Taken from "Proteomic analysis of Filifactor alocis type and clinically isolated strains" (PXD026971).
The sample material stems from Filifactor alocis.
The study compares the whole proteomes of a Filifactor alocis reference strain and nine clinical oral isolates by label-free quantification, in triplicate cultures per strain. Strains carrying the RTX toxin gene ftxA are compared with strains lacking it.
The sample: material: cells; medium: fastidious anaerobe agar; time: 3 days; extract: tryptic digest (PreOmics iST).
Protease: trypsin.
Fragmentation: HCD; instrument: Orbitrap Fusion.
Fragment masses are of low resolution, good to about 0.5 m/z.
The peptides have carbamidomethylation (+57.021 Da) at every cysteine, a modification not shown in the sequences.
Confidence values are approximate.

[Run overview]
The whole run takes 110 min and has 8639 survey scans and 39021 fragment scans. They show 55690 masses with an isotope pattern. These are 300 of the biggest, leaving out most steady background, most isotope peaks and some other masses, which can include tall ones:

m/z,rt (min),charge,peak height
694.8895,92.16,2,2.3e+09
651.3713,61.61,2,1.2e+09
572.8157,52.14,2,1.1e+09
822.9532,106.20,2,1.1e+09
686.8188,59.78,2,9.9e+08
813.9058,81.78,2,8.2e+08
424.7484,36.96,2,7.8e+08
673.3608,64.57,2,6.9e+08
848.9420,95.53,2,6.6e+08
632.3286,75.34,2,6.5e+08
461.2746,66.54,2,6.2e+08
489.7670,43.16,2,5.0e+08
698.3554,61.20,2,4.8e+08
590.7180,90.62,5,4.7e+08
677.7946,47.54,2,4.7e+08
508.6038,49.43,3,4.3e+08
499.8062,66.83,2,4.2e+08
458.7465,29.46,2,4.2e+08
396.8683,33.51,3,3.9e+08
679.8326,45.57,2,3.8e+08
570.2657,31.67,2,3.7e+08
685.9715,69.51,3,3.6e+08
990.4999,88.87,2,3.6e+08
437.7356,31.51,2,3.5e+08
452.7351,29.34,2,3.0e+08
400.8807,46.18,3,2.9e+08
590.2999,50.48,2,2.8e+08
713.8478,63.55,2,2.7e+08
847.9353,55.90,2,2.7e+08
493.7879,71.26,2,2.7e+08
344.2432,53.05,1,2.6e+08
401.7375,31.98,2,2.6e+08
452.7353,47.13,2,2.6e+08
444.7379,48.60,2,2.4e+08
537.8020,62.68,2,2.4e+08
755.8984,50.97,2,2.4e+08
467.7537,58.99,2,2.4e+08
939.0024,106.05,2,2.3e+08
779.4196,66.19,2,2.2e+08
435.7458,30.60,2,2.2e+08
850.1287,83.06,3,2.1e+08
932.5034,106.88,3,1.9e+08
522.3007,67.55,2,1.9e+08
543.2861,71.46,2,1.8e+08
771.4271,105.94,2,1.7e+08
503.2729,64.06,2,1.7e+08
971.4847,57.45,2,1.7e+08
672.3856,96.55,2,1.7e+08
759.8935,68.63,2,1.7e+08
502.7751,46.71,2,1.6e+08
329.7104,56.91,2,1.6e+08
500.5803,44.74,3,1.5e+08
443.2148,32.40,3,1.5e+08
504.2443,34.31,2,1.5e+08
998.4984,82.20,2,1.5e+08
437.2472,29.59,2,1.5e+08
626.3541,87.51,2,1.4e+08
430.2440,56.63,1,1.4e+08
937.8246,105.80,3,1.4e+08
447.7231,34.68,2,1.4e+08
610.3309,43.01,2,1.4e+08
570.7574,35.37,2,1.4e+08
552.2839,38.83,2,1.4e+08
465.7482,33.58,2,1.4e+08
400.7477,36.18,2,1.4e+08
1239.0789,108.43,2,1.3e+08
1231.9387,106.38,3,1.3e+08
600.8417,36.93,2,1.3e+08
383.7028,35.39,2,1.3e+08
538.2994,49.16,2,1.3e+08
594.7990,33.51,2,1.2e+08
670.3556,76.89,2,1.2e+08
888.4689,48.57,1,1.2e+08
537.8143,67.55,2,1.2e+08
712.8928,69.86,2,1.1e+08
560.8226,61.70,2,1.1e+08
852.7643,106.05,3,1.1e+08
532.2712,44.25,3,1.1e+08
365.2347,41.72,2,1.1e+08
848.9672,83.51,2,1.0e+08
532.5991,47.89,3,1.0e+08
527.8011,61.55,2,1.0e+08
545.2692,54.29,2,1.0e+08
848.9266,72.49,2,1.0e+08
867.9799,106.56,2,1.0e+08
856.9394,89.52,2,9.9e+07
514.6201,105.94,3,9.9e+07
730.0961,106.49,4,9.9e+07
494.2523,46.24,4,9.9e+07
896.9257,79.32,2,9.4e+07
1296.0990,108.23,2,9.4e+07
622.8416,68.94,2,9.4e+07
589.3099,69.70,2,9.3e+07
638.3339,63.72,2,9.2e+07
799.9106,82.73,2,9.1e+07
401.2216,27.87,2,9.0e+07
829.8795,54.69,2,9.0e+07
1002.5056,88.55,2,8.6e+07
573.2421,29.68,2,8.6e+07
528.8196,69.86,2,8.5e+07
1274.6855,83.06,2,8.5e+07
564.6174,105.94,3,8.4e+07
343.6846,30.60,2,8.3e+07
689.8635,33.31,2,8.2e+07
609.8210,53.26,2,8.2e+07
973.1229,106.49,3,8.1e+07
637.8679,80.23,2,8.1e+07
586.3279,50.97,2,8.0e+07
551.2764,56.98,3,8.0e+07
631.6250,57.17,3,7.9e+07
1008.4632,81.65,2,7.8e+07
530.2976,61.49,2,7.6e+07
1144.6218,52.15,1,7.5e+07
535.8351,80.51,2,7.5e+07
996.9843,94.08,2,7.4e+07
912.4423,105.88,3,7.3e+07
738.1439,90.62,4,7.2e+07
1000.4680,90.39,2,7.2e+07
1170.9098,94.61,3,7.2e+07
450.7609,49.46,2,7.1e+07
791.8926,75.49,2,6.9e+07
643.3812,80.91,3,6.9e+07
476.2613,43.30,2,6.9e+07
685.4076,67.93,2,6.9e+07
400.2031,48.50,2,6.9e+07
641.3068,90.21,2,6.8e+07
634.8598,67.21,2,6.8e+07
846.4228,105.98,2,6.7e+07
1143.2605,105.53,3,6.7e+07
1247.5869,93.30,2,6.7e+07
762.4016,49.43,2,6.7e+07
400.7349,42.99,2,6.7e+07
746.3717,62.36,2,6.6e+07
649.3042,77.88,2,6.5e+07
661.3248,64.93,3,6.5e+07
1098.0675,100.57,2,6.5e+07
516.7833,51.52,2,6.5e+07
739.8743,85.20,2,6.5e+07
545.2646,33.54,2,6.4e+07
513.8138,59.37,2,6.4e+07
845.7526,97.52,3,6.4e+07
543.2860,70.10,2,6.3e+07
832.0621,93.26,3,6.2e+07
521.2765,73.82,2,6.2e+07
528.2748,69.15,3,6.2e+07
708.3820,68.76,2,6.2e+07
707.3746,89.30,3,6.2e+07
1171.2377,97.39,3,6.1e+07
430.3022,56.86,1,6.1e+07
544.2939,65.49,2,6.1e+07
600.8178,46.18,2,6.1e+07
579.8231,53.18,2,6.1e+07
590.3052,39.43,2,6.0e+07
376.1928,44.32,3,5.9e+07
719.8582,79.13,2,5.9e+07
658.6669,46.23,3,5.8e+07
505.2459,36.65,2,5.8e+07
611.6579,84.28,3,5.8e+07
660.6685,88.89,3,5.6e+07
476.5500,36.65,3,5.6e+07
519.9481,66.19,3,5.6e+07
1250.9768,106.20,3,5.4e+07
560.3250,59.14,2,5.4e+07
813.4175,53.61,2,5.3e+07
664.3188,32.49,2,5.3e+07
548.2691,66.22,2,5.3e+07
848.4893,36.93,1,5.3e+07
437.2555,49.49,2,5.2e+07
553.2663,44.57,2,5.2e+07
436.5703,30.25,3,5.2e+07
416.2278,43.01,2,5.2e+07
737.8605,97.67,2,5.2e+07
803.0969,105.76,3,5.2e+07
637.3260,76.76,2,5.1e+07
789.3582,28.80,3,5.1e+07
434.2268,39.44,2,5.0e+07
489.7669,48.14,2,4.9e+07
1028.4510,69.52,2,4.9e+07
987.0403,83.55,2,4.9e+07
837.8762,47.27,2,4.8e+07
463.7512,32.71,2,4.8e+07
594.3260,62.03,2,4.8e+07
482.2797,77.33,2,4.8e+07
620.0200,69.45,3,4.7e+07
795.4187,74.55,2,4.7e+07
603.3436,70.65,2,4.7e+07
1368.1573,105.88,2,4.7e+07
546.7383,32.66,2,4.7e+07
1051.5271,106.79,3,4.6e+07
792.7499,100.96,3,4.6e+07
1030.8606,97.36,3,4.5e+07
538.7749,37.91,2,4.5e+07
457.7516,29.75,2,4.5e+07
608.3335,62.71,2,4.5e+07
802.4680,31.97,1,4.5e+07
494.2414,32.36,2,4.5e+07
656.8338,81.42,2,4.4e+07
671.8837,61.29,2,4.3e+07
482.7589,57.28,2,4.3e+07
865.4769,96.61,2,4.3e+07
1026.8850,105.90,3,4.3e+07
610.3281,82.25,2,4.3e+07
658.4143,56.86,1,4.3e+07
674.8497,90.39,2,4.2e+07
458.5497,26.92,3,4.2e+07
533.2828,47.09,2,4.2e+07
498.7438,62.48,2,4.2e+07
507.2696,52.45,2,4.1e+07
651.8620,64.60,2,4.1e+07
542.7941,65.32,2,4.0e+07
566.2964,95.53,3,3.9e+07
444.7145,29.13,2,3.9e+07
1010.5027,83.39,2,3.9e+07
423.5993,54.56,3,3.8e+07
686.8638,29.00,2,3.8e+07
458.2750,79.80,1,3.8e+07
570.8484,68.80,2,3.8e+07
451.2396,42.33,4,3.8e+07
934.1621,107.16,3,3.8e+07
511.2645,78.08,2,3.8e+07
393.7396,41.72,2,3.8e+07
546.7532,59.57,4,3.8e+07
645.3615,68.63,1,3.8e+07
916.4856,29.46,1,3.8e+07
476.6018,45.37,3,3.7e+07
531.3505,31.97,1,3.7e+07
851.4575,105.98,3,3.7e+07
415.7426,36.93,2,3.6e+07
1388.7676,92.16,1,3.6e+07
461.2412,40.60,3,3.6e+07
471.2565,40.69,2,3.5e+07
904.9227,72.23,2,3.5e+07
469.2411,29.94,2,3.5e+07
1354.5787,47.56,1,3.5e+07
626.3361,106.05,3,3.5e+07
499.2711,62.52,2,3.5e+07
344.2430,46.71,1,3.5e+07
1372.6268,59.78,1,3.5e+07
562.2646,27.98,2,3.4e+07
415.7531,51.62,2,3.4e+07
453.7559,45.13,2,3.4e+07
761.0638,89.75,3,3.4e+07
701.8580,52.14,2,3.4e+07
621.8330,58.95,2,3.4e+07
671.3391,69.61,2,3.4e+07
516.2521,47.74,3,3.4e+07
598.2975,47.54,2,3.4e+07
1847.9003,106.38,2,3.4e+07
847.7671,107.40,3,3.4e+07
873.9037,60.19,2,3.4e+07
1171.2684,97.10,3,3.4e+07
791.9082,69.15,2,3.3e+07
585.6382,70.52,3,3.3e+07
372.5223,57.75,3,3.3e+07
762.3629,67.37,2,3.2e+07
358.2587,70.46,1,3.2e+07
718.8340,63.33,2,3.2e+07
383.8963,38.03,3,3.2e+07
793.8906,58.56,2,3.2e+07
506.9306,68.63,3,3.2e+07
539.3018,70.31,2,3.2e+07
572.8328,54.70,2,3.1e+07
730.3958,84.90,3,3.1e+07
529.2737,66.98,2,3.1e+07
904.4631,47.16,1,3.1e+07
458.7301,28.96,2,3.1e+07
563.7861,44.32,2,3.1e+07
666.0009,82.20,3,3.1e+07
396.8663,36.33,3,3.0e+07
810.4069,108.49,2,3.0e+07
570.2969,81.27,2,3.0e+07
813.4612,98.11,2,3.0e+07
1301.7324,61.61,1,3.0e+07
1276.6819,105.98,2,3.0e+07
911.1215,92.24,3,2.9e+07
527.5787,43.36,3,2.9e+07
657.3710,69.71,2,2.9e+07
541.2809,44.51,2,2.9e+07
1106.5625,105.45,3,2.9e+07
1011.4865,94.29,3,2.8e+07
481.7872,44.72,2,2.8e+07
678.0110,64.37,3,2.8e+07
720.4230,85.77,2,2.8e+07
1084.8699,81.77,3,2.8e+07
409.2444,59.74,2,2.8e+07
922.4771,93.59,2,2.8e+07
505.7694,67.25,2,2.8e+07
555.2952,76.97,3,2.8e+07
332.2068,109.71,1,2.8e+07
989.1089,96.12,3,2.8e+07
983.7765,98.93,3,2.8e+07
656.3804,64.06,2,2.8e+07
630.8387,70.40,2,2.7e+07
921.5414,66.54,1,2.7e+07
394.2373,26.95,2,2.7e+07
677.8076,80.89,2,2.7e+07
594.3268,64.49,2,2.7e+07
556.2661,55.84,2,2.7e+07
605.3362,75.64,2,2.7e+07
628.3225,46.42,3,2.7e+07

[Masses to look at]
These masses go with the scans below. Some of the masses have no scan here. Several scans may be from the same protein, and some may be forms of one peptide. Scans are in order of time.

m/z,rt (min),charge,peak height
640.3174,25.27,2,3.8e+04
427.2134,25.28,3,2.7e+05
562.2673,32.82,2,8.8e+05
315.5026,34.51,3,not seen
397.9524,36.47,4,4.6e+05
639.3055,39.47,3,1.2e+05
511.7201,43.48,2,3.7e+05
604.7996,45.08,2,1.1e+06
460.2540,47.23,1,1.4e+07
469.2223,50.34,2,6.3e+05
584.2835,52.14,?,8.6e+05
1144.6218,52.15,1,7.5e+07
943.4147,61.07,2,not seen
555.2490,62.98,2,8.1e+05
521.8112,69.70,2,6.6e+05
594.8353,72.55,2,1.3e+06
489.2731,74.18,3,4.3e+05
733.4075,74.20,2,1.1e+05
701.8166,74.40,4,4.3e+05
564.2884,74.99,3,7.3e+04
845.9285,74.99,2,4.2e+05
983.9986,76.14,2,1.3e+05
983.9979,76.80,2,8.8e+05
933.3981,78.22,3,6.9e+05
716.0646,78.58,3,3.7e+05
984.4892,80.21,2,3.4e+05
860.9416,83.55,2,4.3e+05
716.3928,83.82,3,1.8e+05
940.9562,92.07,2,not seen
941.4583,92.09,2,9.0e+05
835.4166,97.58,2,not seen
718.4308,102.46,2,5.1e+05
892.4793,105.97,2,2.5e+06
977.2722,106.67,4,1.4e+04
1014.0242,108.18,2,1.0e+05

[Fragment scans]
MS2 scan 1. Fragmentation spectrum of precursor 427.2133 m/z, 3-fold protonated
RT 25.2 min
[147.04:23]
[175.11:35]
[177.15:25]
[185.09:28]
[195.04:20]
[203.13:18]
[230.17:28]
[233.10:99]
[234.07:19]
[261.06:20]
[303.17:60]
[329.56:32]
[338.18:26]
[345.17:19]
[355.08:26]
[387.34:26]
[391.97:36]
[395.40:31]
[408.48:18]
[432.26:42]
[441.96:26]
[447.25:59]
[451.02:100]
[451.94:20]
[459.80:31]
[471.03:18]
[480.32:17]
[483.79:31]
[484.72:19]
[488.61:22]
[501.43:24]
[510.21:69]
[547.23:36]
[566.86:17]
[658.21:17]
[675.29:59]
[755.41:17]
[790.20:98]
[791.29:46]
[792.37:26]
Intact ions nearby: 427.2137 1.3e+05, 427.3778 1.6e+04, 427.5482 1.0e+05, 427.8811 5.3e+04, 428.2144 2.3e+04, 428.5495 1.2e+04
Sequences that fit:
1. FLTQDQDEKR (very high, 99%)
Protein: V-type ATP synthase beta chain (atpB, D6GT64)
Fragment annotation: 233.10 a2, 790.20 y6, 510.21 y8^2, 303.17 y2, 675.29 y5, 791.29 y6 iso1, 432.26 y3, 547.23 y4, 175.11 y1, 395.40 y6^2, 459.80 y7^2, 338.18 y5^2, 501.43 y8-H2O^2, 261.06 b2, 566.86 y9^2, 480.32 b8-H2O^2

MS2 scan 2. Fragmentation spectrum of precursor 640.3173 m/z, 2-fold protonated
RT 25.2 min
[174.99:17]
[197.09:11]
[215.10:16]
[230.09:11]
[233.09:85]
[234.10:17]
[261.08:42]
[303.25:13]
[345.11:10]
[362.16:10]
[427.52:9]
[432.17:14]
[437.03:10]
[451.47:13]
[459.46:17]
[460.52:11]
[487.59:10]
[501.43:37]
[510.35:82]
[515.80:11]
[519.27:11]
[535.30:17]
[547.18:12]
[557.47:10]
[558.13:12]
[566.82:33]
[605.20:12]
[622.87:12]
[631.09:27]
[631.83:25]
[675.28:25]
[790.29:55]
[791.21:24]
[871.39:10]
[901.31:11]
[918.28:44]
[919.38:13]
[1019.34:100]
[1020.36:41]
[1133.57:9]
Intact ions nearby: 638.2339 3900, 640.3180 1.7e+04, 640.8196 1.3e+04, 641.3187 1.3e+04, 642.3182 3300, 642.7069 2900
The same neutral mass as scan 1, in a different charge state and at about the same time. Recurring here: that scan's y1, y2, y3, y4, y5, y6, y8^2 and y9^2.
Sequences that fit:
1. FLTQDQDEKR (very high, 99%)
Protein: V-type ATP synthase beta chain (atpB, D6GT64)
Fragment annotation: 1019.34 y8, 233.09 a2, 510.35 y8^2, 790.29 y6, 918.28 y7, 261.08 b2, 1020.36 y8 iso1, 566.82 y9^2, 631.09 p-H2O^2, 675.28 y5, 791.21 y6 iso1, 174.99 y1, 432.17 y3, 303.25 y2, 919.38 y7 iso1, 605.20 b5, 547.18 y4, 901.31 y7-NH3, 362.16 b3, 345.11 b3-NH3

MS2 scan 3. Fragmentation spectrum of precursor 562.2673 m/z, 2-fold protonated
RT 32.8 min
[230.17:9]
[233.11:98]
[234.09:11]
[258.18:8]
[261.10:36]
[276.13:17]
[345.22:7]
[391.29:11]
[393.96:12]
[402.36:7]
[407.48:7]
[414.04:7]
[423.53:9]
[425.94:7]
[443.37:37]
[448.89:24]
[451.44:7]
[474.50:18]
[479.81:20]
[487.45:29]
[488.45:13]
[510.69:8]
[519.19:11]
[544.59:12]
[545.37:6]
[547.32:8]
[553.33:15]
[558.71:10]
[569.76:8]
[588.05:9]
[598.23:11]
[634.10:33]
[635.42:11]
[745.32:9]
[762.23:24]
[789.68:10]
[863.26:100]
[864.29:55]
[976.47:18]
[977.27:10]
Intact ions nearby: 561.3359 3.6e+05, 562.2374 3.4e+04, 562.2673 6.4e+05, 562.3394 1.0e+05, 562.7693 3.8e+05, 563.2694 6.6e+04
Relative to scan 1, this peptide measures about 156.10 Da lighter. Recurring here: that scan's b2. Moved by the same mass: scan 1's y3 to 276.13 (y2 here), y4 to 391.29 (y3 here), y5 to 519.19 (y4 here), y6 to 634.10 (y5 here).
Sequences that fit:
1. FLTQDQDEK (very high, 99%)
Protein: V-type ATP synthase beta chain (atpB, D6GT64)
Fragment annotation: 863.26 y7, 233.11 a2, 864.29 y7 iso1, 261.10 b2, 634.10 y5, 762.23 y6, 976.47 y8, 276.13 y2, 553.33 p-H2O^2, 519.19 y4, 391.29 y3, 745.32 y6-NH3, 258.18 y2-H2O, 345.22 b3-NH3

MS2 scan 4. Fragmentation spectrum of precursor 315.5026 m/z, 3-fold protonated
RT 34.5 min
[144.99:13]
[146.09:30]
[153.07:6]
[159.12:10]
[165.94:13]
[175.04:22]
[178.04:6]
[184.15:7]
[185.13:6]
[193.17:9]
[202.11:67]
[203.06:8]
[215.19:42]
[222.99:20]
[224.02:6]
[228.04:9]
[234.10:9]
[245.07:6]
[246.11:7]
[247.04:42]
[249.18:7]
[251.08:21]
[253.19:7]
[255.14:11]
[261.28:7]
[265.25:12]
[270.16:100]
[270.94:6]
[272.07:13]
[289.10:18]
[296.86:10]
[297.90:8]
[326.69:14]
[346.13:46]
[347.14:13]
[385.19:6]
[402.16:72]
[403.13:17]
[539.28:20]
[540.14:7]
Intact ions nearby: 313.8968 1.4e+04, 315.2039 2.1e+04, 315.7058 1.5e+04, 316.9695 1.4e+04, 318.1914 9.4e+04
Sequences that fit:
1. EYLHLNR (very high, 99%)
Protein: V-type ATP synthase beta chain (atpB, D6GT64)
Fragment annotation: 270.16 y4^2, 402.16 y3, 175.04 y1, 539.28 y4, 289.10 y2, 403.13 y3 iso1, 326.69 y5^2, 144.99 y2^2, 272.07 b4^2 or y2-NH3, 540.14 y4 iso1, 385.19 y3-NH3

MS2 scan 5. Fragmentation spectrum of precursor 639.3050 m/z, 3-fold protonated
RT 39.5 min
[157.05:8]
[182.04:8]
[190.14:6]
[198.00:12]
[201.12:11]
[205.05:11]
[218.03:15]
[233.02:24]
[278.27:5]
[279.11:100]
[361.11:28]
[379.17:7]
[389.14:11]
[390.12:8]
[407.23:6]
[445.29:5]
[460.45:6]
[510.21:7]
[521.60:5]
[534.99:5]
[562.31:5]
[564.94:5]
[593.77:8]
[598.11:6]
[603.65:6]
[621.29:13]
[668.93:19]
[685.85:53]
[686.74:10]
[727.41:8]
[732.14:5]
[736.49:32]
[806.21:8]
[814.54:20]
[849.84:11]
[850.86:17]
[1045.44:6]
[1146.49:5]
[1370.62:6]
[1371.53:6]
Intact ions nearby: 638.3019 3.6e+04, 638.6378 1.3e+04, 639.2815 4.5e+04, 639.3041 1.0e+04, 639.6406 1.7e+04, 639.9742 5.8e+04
Sequences that fit:
1. GCAGVTPQTHQSALETMK (high, 90%)
Protein: nicotinamidase (HMPREF0389_00679, D6GPQ6)
Fragment annotation: 685.85 y12^2, 736.49 y13^2, 361.11 y3-H2O, 814.54 y15^2, 218.03 b2, 621.29 y5, 849.84 y16^2, 806.21 y15-NH3^2, 727.41 y13-H2O^2, 379.17 y3, 1371.53 y12 iso1, 1370.62 y12, 445.29 b5, 278.27 y2

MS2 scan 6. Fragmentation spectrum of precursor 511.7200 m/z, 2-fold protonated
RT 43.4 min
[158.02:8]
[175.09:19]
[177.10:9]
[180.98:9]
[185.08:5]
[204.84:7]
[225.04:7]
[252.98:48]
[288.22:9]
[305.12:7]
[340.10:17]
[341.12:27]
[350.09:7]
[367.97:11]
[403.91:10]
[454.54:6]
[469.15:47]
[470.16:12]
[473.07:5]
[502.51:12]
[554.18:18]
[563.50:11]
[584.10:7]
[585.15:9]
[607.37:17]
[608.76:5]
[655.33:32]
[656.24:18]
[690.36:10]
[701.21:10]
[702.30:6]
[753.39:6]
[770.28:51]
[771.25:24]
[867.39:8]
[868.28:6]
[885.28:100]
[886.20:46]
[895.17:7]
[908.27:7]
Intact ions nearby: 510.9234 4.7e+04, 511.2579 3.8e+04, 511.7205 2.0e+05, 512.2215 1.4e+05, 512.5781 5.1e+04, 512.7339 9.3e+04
Sequences that fit:
1. HDDADFFR (very high, 99%)
Protein: V-type ATP synthase beta chain (atpB, D6GT64)
Fragment annotation: 885.28 y7, 770.28 y6, 252.98 b2, 469.15 y3, 886.20 y7 iso1, 655.33 y5, 771.25 y6 iso1, 175.09 y1, 554.18 b5, 340.10 a3, 502.51 p-H2O^2, 470.16 y3 iso1, 367.97 b3, 701.21 b6, 158.02 y1-NH3, 867.39 y7-H2O, 305.12 y2-NH3, 350.09 b3-H2O, 225.04 a2, 584.10 y4, 753.39 y6-NH3

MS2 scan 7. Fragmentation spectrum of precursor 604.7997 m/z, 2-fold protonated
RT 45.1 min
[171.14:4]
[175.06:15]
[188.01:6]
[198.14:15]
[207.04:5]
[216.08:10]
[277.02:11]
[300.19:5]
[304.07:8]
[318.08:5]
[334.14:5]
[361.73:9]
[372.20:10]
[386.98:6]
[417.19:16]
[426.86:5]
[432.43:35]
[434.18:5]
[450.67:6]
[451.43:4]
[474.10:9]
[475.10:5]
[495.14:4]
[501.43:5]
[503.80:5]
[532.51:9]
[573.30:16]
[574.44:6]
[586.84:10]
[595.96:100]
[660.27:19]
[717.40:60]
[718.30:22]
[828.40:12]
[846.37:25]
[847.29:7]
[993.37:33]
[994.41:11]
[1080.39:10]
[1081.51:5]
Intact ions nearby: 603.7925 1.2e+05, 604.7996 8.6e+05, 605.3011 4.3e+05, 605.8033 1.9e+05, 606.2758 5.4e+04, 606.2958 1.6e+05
Sequences that fit:
1. QSFEGSGVIER (very high, 99%)
Protein: V-type ATP synthase beta chain (atpB, D6GT64)
Fragment annotation: 595.96 p-H2O^2, 717.40 y7, 993.37 y9, 846.37 y8, 718.30 y7 iso1, 660.27 y6, 573.30 y5, 417.19 y3, 175.06 y1, 198.14 b2-H2O, 828.40 y8-H2O, 994.41 y9 iso1, 1080.39 y10, 216.08 b2, 474.10 b4-H2O, 304.07 y2, 847.29 y8 iso1, 574.44 y5 iso1, 188.01 a2, 1081.51 y10 iso1

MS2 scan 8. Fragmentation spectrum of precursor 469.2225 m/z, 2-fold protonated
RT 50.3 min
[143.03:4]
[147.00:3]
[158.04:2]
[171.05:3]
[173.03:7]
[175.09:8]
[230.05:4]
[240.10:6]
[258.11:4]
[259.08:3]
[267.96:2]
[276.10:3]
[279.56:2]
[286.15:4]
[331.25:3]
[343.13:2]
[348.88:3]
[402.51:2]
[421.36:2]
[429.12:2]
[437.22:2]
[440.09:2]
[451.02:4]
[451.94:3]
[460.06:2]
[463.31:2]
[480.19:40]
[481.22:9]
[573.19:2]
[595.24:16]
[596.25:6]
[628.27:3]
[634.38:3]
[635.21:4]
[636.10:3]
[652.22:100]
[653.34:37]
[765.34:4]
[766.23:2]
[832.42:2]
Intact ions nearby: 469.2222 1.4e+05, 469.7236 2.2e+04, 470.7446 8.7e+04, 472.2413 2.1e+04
Sequences that fit:
1. DGIGDGFTR (very high, 99%)
Protein: V-type ATP synthase beta chain (atpB, D6GT64)
Fragment annotation: 652.22 y6, 480.19 y4, 653.34 y6 iso1, 595.24 y5, 481.22 y4 iso1, 175.09 y1, 173.03 b2, 596.25 y5 iso1, 286.15 b3, 765.34 y7, 635.21 y6-NH3, 276.10 y2, 343.13 b4, 766.23 y7 iso1, 440.09 b5-H2O, 158.04 y1-NH3

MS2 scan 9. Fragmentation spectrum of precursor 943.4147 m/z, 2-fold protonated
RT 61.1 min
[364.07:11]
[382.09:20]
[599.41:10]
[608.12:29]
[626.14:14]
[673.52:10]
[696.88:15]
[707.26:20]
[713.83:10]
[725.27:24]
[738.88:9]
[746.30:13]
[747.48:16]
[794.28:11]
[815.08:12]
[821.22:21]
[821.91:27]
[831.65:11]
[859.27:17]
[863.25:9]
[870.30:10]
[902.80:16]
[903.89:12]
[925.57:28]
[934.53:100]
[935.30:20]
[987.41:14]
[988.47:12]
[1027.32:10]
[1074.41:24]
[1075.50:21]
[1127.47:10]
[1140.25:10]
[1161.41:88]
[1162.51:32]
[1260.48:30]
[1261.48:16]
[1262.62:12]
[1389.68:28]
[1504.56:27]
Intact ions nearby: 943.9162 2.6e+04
Sequences that fit:
1. EDHDEVSSQLFSSYSR (very high, 99%)
Protein: V-type ATP synthase beta chain (atpB, D6GT64)
Fragment annotation: 934.53 p-H2O^2, 1161.41 y10, 1162.51 y10 iso1, 1260.48 y11, 608.12 b5-H2O, 1389.68 y12, 1504.56 y13, 725.27 b6, 1074.41 y9, 821.22 y14^2, 382.09 b3, 707.26 b6-H2O, 859.27 y7, 1261.48 y11 iso1, 626.14 b5, 987.41 y8, 746.30 y6, 794.28 b7-H2O, 364.07 b3-H2O, 1027.32 b9, 599.41 y5, 1140.25 b10

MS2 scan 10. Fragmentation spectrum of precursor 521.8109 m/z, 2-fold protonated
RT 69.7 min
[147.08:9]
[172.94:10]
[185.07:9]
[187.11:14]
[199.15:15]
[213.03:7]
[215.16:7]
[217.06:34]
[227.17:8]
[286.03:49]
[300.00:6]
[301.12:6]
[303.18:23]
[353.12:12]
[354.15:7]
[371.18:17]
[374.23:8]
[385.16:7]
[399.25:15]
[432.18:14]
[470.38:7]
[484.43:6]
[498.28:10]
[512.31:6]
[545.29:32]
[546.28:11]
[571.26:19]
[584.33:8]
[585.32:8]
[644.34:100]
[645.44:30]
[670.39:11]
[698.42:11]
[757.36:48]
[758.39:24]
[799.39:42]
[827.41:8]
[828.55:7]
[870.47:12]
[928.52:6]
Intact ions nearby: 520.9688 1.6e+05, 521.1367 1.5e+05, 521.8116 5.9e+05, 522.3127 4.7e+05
Sequences that fit:
1. GDLIVLEGVK (very high, 99%)
Protein: V-type ATP synthase beta chain (atpB, D6GT64)
Fragment annotation: 644.34 y6, 286.03 b3, 757.36 y7, 545.29 y5, 645.44 y6 iso1, 758.39 y7 iso1, 303.18 y3, 371.18 a4, 399.25 b4, 432.18 y4, 870.47 y8, 546.28 y5 iso1, 172.94 b2, 498.28 b5, 147.08 y1, 470.38 a5, 484.43 y9-H2O^2

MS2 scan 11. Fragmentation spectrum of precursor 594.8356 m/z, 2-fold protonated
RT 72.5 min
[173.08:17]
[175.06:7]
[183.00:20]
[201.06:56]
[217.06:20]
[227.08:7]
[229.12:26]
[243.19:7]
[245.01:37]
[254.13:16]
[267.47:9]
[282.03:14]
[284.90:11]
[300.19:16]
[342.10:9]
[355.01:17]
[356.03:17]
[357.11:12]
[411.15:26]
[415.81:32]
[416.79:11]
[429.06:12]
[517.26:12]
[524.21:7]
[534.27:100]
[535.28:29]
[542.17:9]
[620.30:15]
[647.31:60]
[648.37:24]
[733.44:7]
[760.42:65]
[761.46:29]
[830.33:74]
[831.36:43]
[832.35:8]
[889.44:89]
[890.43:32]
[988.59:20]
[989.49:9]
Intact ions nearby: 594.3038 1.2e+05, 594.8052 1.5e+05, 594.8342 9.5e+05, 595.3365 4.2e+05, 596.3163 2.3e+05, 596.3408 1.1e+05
Sequences that fit:
1. EAVEIIPYVR (very high, 99%)
Protein: nicotinamidase (HMPREF0389_00679, D6GPQ6)
Fragment annotation: 534.27 y4, 889.44 y7, 760.42 y6, 647.31 y5, 201.06 b2, 890.43 y7 iso1, 761.46 y6 iso1, 535.28 y4 iso1, 411.15 b4-H2O, 648.37 y5 iso1, 988.59 y8, 183.00 b2-H2O, 173.08 a2, 300.19 b3, 282.03 b3-H2O, 429.06 b4, 517.26 y4-NH3, 989.49 y8 iso1, 542.17 b5, 524.21 b5-H2O, 175.06 y1

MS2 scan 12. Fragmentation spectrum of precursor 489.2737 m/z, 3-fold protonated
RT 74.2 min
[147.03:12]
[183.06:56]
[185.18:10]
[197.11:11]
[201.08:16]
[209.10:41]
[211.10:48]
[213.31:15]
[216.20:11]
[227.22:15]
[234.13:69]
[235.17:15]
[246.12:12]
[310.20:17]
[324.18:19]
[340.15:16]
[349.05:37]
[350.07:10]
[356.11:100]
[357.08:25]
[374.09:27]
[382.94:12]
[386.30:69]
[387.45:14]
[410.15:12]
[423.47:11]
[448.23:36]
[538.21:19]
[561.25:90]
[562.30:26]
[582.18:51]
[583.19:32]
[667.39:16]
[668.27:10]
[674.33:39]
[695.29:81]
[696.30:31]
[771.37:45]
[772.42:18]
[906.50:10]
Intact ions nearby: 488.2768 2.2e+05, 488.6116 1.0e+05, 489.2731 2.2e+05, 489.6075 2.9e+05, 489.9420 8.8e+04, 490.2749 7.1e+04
Sequences that fit:
1. AHFPELPIIVDSK (very high, 99%)
Protein: nicotinamidase (HMPREF0389_00679, D6GPQ6)
Fragment annotation: 356.11 b3, 561.25 y5, 695.29 b6, 234.13 y2, 386.30 y7^2, 582.18 b5, 771.37 y7, 209.10 b2, 674.33 y6, 349.05 y3, 448.23 y4, 696.30 b6 iso1, 562.30 y5 iso1, 357.08 b3 iso1, 772.42 y7 iso1, 227.22 b4^2, 147.03 y1, 350.07 y3 iso1

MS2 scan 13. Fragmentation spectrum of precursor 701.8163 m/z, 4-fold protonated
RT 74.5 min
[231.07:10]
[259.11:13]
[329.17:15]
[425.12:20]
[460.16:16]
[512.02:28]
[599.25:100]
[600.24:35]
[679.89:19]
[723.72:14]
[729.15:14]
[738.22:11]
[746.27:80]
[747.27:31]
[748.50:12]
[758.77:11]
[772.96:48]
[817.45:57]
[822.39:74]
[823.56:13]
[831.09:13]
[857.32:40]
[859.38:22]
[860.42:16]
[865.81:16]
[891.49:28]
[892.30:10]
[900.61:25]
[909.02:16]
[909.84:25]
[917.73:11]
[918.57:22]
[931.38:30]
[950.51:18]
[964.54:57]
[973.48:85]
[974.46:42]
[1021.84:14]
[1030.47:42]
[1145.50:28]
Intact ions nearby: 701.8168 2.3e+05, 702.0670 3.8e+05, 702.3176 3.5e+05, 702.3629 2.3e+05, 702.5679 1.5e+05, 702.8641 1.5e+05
Against scan 9, the neutral mass is about 918.42 Da heavier. Recurring here: scan 9's y5, y6 and y7.
Sequences that fit:
1. DGIGDGFTREDHDEVSSQLFSSYSR (very high, 99%)
Protein: V-type ATP synthase beta chain (atpB, D6GT64)
Fragment annotation: 599.25 y5, 973.48 b18^2, 746.27 y6, 822.39 b15^2, 964.54 b18-H2O^2, 772.96 b14^2, 857.32 b16-H2O^2 or b16-NH3^2, 600.24 y5 iso1, 747.27 y6 iso1, 1145.50 y19^2 or b11-H2O, 909.84 b17^2, 859.38 y7, 425.12 y3, 460.16 b9^2, 865.81 b16^2, 860.42 y7 iso1, 1021.84 y17^2 or b19-NH3^2

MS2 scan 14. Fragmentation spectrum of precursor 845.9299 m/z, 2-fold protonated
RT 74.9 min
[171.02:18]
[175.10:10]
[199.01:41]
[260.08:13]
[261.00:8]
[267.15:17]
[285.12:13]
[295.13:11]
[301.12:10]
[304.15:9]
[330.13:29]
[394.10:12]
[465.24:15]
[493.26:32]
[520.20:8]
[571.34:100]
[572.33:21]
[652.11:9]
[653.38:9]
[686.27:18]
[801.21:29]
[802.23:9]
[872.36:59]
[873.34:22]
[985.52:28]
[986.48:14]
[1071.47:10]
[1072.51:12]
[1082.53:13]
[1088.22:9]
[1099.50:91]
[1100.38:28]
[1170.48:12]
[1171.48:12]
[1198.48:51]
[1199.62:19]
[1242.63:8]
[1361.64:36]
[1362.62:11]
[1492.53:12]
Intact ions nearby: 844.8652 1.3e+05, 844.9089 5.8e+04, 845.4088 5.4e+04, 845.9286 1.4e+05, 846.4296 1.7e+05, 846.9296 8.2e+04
Sequences that fit:
1. VVMYVNLADDPAVER (very high, 99%)
Protein: V-type ATP synthase beta chain (atpB, D6GT64)
Fragment annotation: 571.34 y5, 1099.50 y10, 872.36 y8, 1198.48 y11, 199.01 b2, 1361.64 y12, 493.26 b4, 330.13 b3, 801.21 y7, 985.52 y9, 1100.38 y10 iso1, 873.34 y8 iso1, 572.33 y5 iso1, 686.27 y6, 171.02 a2, 465.24 a4, 986.48 y9 iso1, 1082.53 y10-NH3, 1492.53 y13, 1362.62 y12 iso1, 175.10 y1, 802.23 y7 iso1, 304.15 y2

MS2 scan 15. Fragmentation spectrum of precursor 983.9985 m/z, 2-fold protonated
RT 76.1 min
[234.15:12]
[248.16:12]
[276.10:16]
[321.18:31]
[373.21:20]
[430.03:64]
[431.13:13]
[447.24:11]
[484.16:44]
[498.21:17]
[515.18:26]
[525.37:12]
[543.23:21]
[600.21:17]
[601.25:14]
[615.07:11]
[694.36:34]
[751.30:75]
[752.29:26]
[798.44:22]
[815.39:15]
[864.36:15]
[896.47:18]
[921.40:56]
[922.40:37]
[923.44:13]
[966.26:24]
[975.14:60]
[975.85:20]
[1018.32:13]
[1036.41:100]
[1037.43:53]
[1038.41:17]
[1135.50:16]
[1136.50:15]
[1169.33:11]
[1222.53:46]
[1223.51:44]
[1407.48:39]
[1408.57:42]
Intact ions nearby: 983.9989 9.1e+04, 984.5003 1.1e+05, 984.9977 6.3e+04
Sequences that fit:
1. QFNGLGQSVDGIGPIYSSK (very high, 99%)
Protein: V-type ATP synthase beta chain (atpB, D6GT64)
Fragment annotation: 1036.41 y10, 751.30 y7, 430.03 b4-NH3, 975.14 p-H2O^2, 921.40 y9, 1037.43 y10 iso1, 1222.53 y12, 484.16 y4, 1223.51 y12 iso1, 1408.57 y14 iso1, 1407.48 y14, 922.40 y9 iso1, 694.36 y6, 321.18 y3, 752.29 y7 iso1, 543.23 b5-NH3, 975.85 p-NH3^2, 600.21 b6-NH3, 1135.50 y11, 276.10 b2, 864.36 y8, 815.39 b8-NH3, 431.13 b4-NH3 iso1, 248.16 a2, 234.15 y2, 447.24 b4

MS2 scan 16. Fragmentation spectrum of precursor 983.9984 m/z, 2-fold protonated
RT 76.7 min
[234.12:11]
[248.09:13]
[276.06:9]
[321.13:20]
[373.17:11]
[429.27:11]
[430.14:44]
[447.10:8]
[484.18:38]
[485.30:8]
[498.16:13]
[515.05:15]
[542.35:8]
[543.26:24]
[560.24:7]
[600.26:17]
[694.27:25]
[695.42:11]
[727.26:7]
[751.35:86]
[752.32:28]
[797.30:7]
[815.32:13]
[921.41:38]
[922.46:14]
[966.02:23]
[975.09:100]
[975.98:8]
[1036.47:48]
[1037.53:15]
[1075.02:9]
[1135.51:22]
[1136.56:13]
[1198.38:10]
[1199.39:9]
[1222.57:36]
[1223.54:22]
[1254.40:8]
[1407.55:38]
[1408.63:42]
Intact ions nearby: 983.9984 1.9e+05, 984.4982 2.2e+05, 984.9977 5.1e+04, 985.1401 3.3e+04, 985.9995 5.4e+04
Same precursor as scan 15. The peaks in common include scan 15's y4, y6, y7, y9, y10, y11, y12 and y14.
Sequences that fit:
1. QFNGLGQSVDGIGPIYSSK (very high, 99%)
Protein: V-type ATP synthase beta chain (atpB, D6GT64)
Fragment annotation: 975.09 p-H2O^2, 751.35 y7, 1036.47 y10, 430.14 b4-NH3, 484.18 y4, 921.41 y9, 1407.55 y14, 1222.57 y12, 752.32 y7 iso1, 694.27 y6, 543.26 b5-NH3, 1223.54 y12 iso1, 1135.51 y11, 321.13 y3, 600.26 b6-NH3, 1037.53 y10 iso1, 922.46 y9 iso1, 1136.56 y11 iso1, 248.09 a2, 815.32 b8-NH3, 695.42 y6 iso1, 429.27 b4-H2O, 234.12 y2, 373.17 b3-NH3, 276.06 b2, 485.30 y4 iso1, 447.10 b4, 542.35 b5-H2O, 560.24 b5, 727.26 b7-H2O

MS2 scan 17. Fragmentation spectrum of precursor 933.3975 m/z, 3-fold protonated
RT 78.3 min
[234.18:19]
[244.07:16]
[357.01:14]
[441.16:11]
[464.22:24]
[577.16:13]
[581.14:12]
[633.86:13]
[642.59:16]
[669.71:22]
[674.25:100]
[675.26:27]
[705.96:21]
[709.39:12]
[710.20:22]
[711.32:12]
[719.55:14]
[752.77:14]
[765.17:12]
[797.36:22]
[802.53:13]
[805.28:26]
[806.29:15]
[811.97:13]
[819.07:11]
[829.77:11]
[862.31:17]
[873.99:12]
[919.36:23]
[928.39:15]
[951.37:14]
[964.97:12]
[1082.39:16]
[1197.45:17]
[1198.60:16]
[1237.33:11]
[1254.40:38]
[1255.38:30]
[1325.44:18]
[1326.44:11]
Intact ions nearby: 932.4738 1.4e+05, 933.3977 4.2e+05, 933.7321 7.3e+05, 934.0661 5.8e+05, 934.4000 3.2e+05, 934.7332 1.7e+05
Sequences that fit: no reliable match

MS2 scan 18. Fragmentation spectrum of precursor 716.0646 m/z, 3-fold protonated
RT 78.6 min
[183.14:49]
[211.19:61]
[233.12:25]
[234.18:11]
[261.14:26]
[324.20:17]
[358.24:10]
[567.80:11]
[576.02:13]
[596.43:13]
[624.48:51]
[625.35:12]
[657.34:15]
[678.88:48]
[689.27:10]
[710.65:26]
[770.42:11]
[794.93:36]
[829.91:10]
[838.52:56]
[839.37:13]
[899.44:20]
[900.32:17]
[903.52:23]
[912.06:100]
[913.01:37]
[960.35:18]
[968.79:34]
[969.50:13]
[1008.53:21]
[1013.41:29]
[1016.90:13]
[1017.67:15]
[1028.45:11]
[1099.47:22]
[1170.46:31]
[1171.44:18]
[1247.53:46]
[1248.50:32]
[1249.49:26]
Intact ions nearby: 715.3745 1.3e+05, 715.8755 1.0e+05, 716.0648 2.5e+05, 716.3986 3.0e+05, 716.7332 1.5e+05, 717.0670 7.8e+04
Sequences that fit:
1. LPIFSGNGLPHNELAAQIVR (very high, 99%)
Protein: V-type ATP synthase beta chain (atpB, D6GT64)
Fragment annotation: 912.06 y17^2, 211.19 b2, 838.52 y16^2, 624.48 y11^2 or b12^2, 183.14 a2, 1247.53 b12 or y11, 794.93 y15^2, 968.79 y18^2, 1013.41 y9, 1008.53 y19-NH3^2 or y19-H2O^2, 899.44 y8 or b9, 324.20 b3, 657.34 y6, 576.02 y10^2, 1016.90 y19^2, 770.42 y7, 829.91 y16-NH3^2 or y16-H2O^2, 689.27 b13^2

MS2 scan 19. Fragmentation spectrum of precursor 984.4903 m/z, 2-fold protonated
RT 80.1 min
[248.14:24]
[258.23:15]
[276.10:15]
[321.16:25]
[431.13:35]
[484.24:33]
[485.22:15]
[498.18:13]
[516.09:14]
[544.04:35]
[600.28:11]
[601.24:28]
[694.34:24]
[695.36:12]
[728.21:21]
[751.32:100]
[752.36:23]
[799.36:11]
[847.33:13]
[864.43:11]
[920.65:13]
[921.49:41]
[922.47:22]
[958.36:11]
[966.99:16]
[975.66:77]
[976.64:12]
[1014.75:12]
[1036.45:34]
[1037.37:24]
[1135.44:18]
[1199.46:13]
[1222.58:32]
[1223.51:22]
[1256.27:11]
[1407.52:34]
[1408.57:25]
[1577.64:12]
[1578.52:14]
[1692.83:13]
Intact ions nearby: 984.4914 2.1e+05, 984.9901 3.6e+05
Against scan 15, this peptide measures about 0.98 Da heavier. The peaks in common include that scan's y6, y7, y8, y9, y10, y11, y12 and y14.
Sequences that fit:
1. QFN(deam)GLGQSVDGIGPIYSSK (very high, 98%)
Protein: V-type ATP synthase beta chain (atpB, D6GT64)
Fragment annotation: 751.32 y7, 975.66 p-H2O^2, 921.49 y9, 431.13 b4-NH3, 1036.45 y10, 1407.52 y14, 484.24 y4, 1222.58 y12, 601.24 b6-NH3, 1408.57 y14 iso1, 321.16 y3, 1037.37 y10 iso1, 248.14 a2, 694.34 y6, 752.36 y7 iso1, 922.47 y9 iso1, 1223.51 y12 iso1, 728.21 b7-H2O, 1135.44 y11, 258.23 b2-H2O, 276.10 b2, 485.22 y4 iso1, 1578.52 y16 iso1, 847.33 y8-NH3 or y17^2, 1199.46 b12-H2O, 920.65 y18^2, 1692.83 y17, 695.36 y6 iso1, 1577.64 y16, 600.28 b6-H2O, 864.43 y8

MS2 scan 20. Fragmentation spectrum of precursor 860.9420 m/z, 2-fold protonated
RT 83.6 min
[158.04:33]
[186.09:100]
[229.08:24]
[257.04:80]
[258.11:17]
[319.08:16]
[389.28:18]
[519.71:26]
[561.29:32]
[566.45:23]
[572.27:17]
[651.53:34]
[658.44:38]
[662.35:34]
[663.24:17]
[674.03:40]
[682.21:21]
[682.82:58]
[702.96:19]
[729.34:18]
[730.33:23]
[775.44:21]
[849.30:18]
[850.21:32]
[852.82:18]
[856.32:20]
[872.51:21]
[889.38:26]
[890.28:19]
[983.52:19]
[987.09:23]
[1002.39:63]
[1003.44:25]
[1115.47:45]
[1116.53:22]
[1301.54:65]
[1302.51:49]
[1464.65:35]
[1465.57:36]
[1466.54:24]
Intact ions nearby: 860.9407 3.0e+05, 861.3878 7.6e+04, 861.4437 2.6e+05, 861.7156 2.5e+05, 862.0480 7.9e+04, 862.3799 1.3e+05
Sequences that fit:
1. NAAYGEILNITLEDGK (very high, 99%)
Protein: V-type ATP synthase beta chain (atpB, D6GT64)
Fragment annotation: 186.09 b2, 257.04 b3, 1301.54 y12, 1002.39 y9, 1302.51 y12 iso1, 1115.47 y10, 1465.57 y13 iso1, 1464.65 y13, 651.53 y12^2, 662.35 y6, 158.04 a2, 561.29 y5, 889.38 y8, 1003.44 y9 iso1, 229.08 a3, 1116.53 y10 iso1, 775.44 y7, 872.51 y8-NH3, 852.82 p-NH3^2, 663.24 y6 iso1, 319.08 y3

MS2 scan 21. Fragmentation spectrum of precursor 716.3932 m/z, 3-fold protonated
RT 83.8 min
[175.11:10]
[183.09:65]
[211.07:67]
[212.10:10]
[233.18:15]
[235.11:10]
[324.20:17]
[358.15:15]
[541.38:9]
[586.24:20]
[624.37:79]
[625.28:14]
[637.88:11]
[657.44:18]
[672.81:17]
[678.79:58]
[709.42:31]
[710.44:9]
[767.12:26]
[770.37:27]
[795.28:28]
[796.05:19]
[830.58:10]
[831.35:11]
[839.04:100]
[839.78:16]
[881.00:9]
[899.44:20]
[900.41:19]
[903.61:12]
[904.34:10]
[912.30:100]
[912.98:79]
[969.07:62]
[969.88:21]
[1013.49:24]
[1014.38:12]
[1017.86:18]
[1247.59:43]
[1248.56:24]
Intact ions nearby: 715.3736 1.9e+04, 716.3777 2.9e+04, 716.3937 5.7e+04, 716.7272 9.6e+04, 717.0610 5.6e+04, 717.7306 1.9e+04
Compared with scan 18, the neutral mass is about 0.99 Da heavier. The peaks in common include that scan's b2, b3, y6, y7, y9, y15^2, y17^2 and y18^2.
Sequences that fit:
1. LPIFSGN(deam)GLPHNELAAQIVR (high, 95%)
Protein: V-type ATP synthase beta chain (atpB, D6GT64)
Fragment annotation: 839.04 y16^2, 912.30 y17^2, 624.37 y11^2, 211.07 b2, 183.09 a2, 969.07 y18^2, 678.79 y19^3, 1247.59 y11, 709.42 y13^2, 795.28 y15^2, 770.37 y7, 767.12 y14^2, 1013.49 y9, 899.44 y8, 586.24 y5, 657.44 y6, 1017.86 y19^2, 324.20 b3, 903.61 y17-H2O^2, 1014.38 y9 iso1, 175.11 y1, 881.00 b17^2

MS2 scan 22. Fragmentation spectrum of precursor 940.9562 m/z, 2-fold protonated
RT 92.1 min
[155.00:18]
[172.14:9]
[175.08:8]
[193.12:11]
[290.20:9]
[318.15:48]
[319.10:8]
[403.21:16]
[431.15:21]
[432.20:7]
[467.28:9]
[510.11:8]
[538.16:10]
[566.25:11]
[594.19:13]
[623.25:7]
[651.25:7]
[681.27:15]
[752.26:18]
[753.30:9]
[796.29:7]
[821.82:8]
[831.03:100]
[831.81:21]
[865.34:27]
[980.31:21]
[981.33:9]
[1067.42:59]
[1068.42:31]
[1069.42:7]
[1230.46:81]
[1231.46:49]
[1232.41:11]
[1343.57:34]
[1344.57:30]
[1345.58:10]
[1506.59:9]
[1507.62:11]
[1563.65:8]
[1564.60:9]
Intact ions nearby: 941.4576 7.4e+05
Sequences that fit:
1. GYPGYLYSDLATLYER (very high, 99%)
Protein: V-type ATP synthase beta chain (atpB, D6GT64)
Fragment annotation: 831.03 y14^2, 1230.46 y10, 1067.42 y9, 1231.46 y10 iso1, 318.15 b3, 1343.57 y11, 1068.42 y9 iso1, 1344.57 y11 iso1, 865.34 y7, 980.31 y8, 752.26 y6, 681.27 y5, 193.12 a2, 538.16 b5, 981.33 y8 iso1, 1506.59 y12, 1564.60 y13 iso1, 753.30 y6 iso1, 467.28 y3, 1563.65 y13, 175.08 y1, 821.82 y14-H2O^2, 510.11 a5, 623.25 a6, 796.29 b7-H2O, 651.25 b6

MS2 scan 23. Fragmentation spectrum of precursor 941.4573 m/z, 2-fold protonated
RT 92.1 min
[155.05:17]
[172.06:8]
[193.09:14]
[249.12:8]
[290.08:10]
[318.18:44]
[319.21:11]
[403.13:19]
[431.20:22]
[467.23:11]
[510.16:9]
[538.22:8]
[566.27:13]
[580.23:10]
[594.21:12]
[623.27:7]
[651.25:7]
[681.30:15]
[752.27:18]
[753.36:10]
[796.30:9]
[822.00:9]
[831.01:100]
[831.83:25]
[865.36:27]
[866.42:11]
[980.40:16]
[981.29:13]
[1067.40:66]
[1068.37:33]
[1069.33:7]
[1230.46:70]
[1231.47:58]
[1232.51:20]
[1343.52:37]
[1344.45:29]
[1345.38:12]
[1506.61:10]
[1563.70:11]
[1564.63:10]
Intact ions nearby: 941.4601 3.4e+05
Sequences that fit:
1. GYPGYLYSDLATLYER via the M+1 peak (very high, 99%)
Protein: V-type ATP synthase beta chain (atpB, D6GT64)
Fragment annotation: 831.01 y14^2, 1230.46 y10, 1067.40 y9, 1231.47 y10 iso1, 318.18 b3, 1343.52 y11, 1068.37 y9 iso1, 1344.45 y11 iso1, 865.36 y7, 752.27 y6, 980.40 y8, 681.30 y5, 193.09 a2, 981.29 y8 iso1, 866.42 y7 iso1, 1563.70 y13, 467.23 y3, 1564.63 y13 iso1, 290.08 a3, 580.23 y4, 753.36 y6 iso1, 1506.61 y12, 510.16 a5, 796.30 b7-H2O, 822.00 y14-H2O^2, 538.22 b5, 623.27 a6, 651.25 b6

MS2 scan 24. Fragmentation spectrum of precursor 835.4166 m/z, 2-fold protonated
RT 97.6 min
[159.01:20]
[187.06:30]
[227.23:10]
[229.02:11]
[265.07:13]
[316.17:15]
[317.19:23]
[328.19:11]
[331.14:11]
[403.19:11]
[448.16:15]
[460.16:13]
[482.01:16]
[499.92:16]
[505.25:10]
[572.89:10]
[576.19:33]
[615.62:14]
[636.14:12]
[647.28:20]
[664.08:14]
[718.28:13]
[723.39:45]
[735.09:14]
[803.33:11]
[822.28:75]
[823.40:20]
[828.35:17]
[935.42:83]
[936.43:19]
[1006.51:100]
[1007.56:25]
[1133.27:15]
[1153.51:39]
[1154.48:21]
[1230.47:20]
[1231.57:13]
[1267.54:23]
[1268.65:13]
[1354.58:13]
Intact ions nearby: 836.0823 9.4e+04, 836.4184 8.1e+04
Sequences that fit:
1. GEESNFAIVFGAMGIK (very high, 99%)
Protein: V-type ATP synthase beta chain (atpB, D6GT64)
Fragment annotation: 1006.51 y10, 935.42 y9, 822.28 y8, 723.39 y7, 1153.51 y11, 576.19 y6, 187.06 b2, 1007.56 y10 iso1, 1267.54 y12, 317.19 y3, 1154.48 y11 iso1, 823.40 y8 iso1, 647.28 b6-NH3, 159.01 a2, 936.43 y9 iso1, 499.92 b5-NH3, 1133.27 b11-H2O, 448.16 y4, 316.17 b3, 735.09 b7, 664.08 b6, 718.28 b7-NH3, 1268.65 y12 iso1, 1354.58 y13, 636.14 a6, 403.19 b4

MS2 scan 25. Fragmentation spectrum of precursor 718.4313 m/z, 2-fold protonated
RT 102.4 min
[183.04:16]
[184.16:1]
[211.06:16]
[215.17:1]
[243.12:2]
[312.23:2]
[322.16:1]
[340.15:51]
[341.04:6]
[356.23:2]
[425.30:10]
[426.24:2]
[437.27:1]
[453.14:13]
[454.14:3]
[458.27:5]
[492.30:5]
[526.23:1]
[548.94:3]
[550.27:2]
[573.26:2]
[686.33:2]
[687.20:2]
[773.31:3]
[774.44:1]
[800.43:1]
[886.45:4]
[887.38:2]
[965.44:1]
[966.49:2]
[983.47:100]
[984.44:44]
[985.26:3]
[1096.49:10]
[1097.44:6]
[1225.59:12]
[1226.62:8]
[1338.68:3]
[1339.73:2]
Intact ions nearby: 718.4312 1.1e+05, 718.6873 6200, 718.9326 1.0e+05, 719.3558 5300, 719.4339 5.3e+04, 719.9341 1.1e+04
Sequences that fit:
1. PLEIPLSIDILGR (very high, 99%)
Protein: V-type ATP synthase beta chain (atpB, D6GT64)
Fragment annotation: 983.47 y9, 340.15 b3, 984.44 y9 iso1, 211.06 b2, 183.04 a2, 453.14 b4, 1225.59 y11, 425.30 a4, 1096.49 y10, 1226.62 y11 iso1, 1097.44 y10 iso1, 458.27 y4, 492.30 y9^2, 886.45 y8, 454.14 b4 iso1, 548.94 y10^2, 1338.68 y12, 773.31 y7, 312.23 a3, 1339.73 y12 iso1, 887.38 y8 iso1, 573.26 y5, 774.44 y7 iso1, 965.44 y9-H2O

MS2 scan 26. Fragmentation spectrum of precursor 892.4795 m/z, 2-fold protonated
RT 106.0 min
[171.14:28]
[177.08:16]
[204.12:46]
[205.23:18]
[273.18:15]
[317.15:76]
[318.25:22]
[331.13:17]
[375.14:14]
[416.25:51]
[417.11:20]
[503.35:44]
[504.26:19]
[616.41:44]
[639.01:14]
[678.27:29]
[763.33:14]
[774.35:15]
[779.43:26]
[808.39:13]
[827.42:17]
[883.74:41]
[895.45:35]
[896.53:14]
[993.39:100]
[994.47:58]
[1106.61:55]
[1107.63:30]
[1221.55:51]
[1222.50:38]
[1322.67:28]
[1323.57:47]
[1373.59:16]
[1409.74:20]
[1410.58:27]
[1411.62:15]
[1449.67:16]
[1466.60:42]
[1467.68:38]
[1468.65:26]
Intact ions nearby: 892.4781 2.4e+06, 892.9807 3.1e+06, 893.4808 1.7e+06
Sequences that fit:
1. IGFGSTDLVDYISVLGK (very high, 99%)
Protein: nicotinamidase (HMPREF0389_00679, D6GPQ6)
Fragment annotation: 993.39 y9, 317.15 y3, 994.47 y9 iso1, 1106.61 y10, 416.25 y4, 1221.55 y11, 204.12 y2, 503.35 y5, 616.41 y6, 1466.60 y14, 883.74 p-H2O^2, 1222.50 y11 iso1, 1107.63 y10 iso1, 678.27 b7, 171.14 b2, 1322.67 y12, 779.43 y7, 417.11 y4 iso1, 1409.74 y13, 504.26 y5 iso1, 1449.67 b14-H2O or y14-NH3, 774.35 b8-NH3, 375.14 b4, 763.33 a8

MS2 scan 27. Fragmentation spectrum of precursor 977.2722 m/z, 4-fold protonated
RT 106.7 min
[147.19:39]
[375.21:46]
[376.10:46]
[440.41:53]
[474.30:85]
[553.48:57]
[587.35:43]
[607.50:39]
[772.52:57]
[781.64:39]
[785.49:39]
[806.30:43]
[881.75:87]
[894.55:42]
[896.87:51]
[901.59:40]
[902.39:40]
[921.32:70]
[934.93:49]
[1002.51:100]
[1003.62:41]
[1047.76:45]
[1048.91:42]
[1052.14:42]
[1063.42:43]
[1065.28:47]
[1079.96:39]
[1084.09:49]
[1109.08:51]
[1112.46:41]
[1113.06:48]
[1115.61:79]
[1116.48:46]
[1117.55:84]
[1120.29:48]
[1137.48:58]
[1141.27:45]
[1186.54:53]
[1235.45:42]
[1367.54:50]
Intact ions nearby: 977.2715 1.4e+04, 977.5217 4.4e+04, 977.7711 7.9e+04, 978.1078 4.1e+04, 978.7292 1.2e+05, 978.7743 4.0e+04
Sequences that fit:
1. GSVTLLPILTM(ox)PNDDITHPIPDLTGYITEGQIVLSR (high, 90%)
Protein: V-type ATP synthase beta chain (atpB, D6GT64)
Fragment annotation: 1002.51 y9, 474.30 y4, 1115.61 y10, 772.52 y7, 375.21 y3, 1116.48 y10 iso1, 587.35 y5, 1235.45 b23^2, 894.55 b9, 1003.62 y9 iso1, 901.59 y8

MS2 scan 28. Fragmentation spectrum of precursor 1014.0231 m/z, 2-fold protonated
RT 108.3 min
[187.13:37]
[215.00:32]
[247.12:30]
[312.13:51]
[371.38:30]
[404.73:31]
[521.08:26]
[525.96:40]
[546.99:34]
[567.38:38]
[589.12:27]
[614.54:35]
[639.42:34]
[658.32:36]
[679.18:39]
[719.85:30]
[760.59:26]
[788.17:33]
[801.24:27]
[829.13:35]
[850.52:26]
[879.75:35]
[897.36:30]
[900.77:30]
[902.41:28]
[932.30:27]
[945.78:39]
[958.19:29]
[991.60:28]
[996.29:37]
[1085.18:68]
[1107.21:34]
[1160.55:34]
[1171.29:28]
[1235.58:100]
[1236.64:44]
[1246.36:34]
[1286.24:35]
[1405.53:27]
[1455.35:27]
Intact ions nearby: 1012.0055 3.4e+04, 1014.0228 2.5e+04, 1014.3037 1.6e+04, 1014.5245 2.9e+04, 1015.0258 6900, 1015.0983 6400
Sequences that fit:
1. DYLETGISAIDSLM(ox)TLIR (low, 55%)
Protein: V-type ATP synthase beta chain (atpB, D6GT64), if the peptide is right
Fragment annotation: 1235.58 y11, 1236.64 y11 iso1, 679.18 b6, 1160.55 b11-H2O, 932.30 b9-H2O, 1405.53 y13, 521.08 b4

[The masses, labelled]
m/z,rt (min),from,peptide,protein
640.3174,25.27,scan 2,FLTQDQDEKR,atpB
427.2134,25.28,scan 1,FLTQDQDEKR,atpB
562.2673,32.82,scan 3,FLTQDQDEK,atpB
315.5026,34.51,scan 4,EYLHLNR,atpB
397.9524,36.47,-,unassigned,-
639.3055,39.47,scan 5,GCAGVTPQTHQSALETMK,nicotinamidase (D6GPQ6)
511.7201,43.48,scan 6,HDDADFFR,atpB
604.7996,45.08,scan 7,QSFEGSGVIER,atpB
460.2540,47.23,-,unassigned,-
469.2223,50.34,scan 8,DGIGDGFTR,atpB
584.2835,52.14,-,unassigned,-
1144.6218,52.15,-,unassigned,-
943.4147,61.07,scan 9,EDHDEVSSQLFSSYSR,atpB
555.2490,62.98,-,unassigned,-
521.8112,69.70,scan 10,GDLIVLEGVK,atpB
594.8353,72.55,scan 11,EAVEIIPYVR,nicotinamidase (D6GPQ6)
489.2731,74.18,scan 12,AHFPELPIIVDSK,nicotinamidase (D6GPQ6)
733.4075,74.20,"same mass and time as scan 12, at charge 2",AHFPELPIIVDSK,nicotinamidase (D6GPQ6)
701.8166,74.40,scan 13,DGIGDGFTREDHDEVSSQLFSSYSR,atpB
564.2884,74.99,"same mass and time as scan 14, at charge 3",VVMYVNLADDPAVER,atpB
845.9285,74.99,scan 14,VVMYVNLADDPAVER,atpB
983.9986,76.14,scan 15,QFNGLGQSVDGIGPIYSSK,atpB
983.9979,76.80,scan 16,QFNGLGQSVDGIGPIYSSK,atpB
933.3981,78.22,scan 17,unassigned,-
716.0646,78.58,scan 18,LPIFSGNGLPHNELAAQIVR,atpB
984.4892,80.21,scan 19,QFN(deam)GLGQSVDGIGPIYSSK,atpB
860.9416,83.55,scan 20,NAAYGEILNITLEDGK,atpB
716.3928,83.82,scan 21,LPIFSGN(deam)GLPHNELAAQIVR,atpB
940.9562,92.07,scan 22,GYPGYLYSDLATLYER,atpB
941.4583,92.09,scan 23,GYPGYLYSDLATLYER via the M+1 peak,atpB
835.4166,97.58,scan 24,GEESNFAIVFGAMGIK,atpB
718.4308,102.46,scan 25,PLEIPLSIDILGR,atpB
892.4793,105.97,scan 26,IGFGSTDLVDYISVLGK,nicotinamidase (D6GPQ6)
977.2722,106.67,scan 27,GSVTLLPILTM(ox)PNDDITHPIPDLTGYITEGQIVLSR,atpB
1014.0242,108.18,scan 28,DYLETGISAIDSLM(ox)TLIR (uncertain),"atpB, if the peptide is right"

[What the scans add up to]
- Scans 1, 2, 3, 4, 6, 7, 8, 9, 10, 13, 14, 15, 16, 18, 19, 20, 21, 22, 23, 24, 25 and 27: 17 peptides of V-type ATP synthase beta chain (atpB, D6GT64). These scans cover residues 5-11, 14-39, 77-108, 148-167, 173-222, 273-288, 297-332, 355-379 and 413-422 of its 458 residues. Scan 28 may belong here too.
- Scans 5, 11, 12 and 26: 4 peptides of nicotinamidase (HMPREF0389_00679, D6GPQ6). These scans cover residues 25-34, 93-109 and 134-164 of its 171 residues.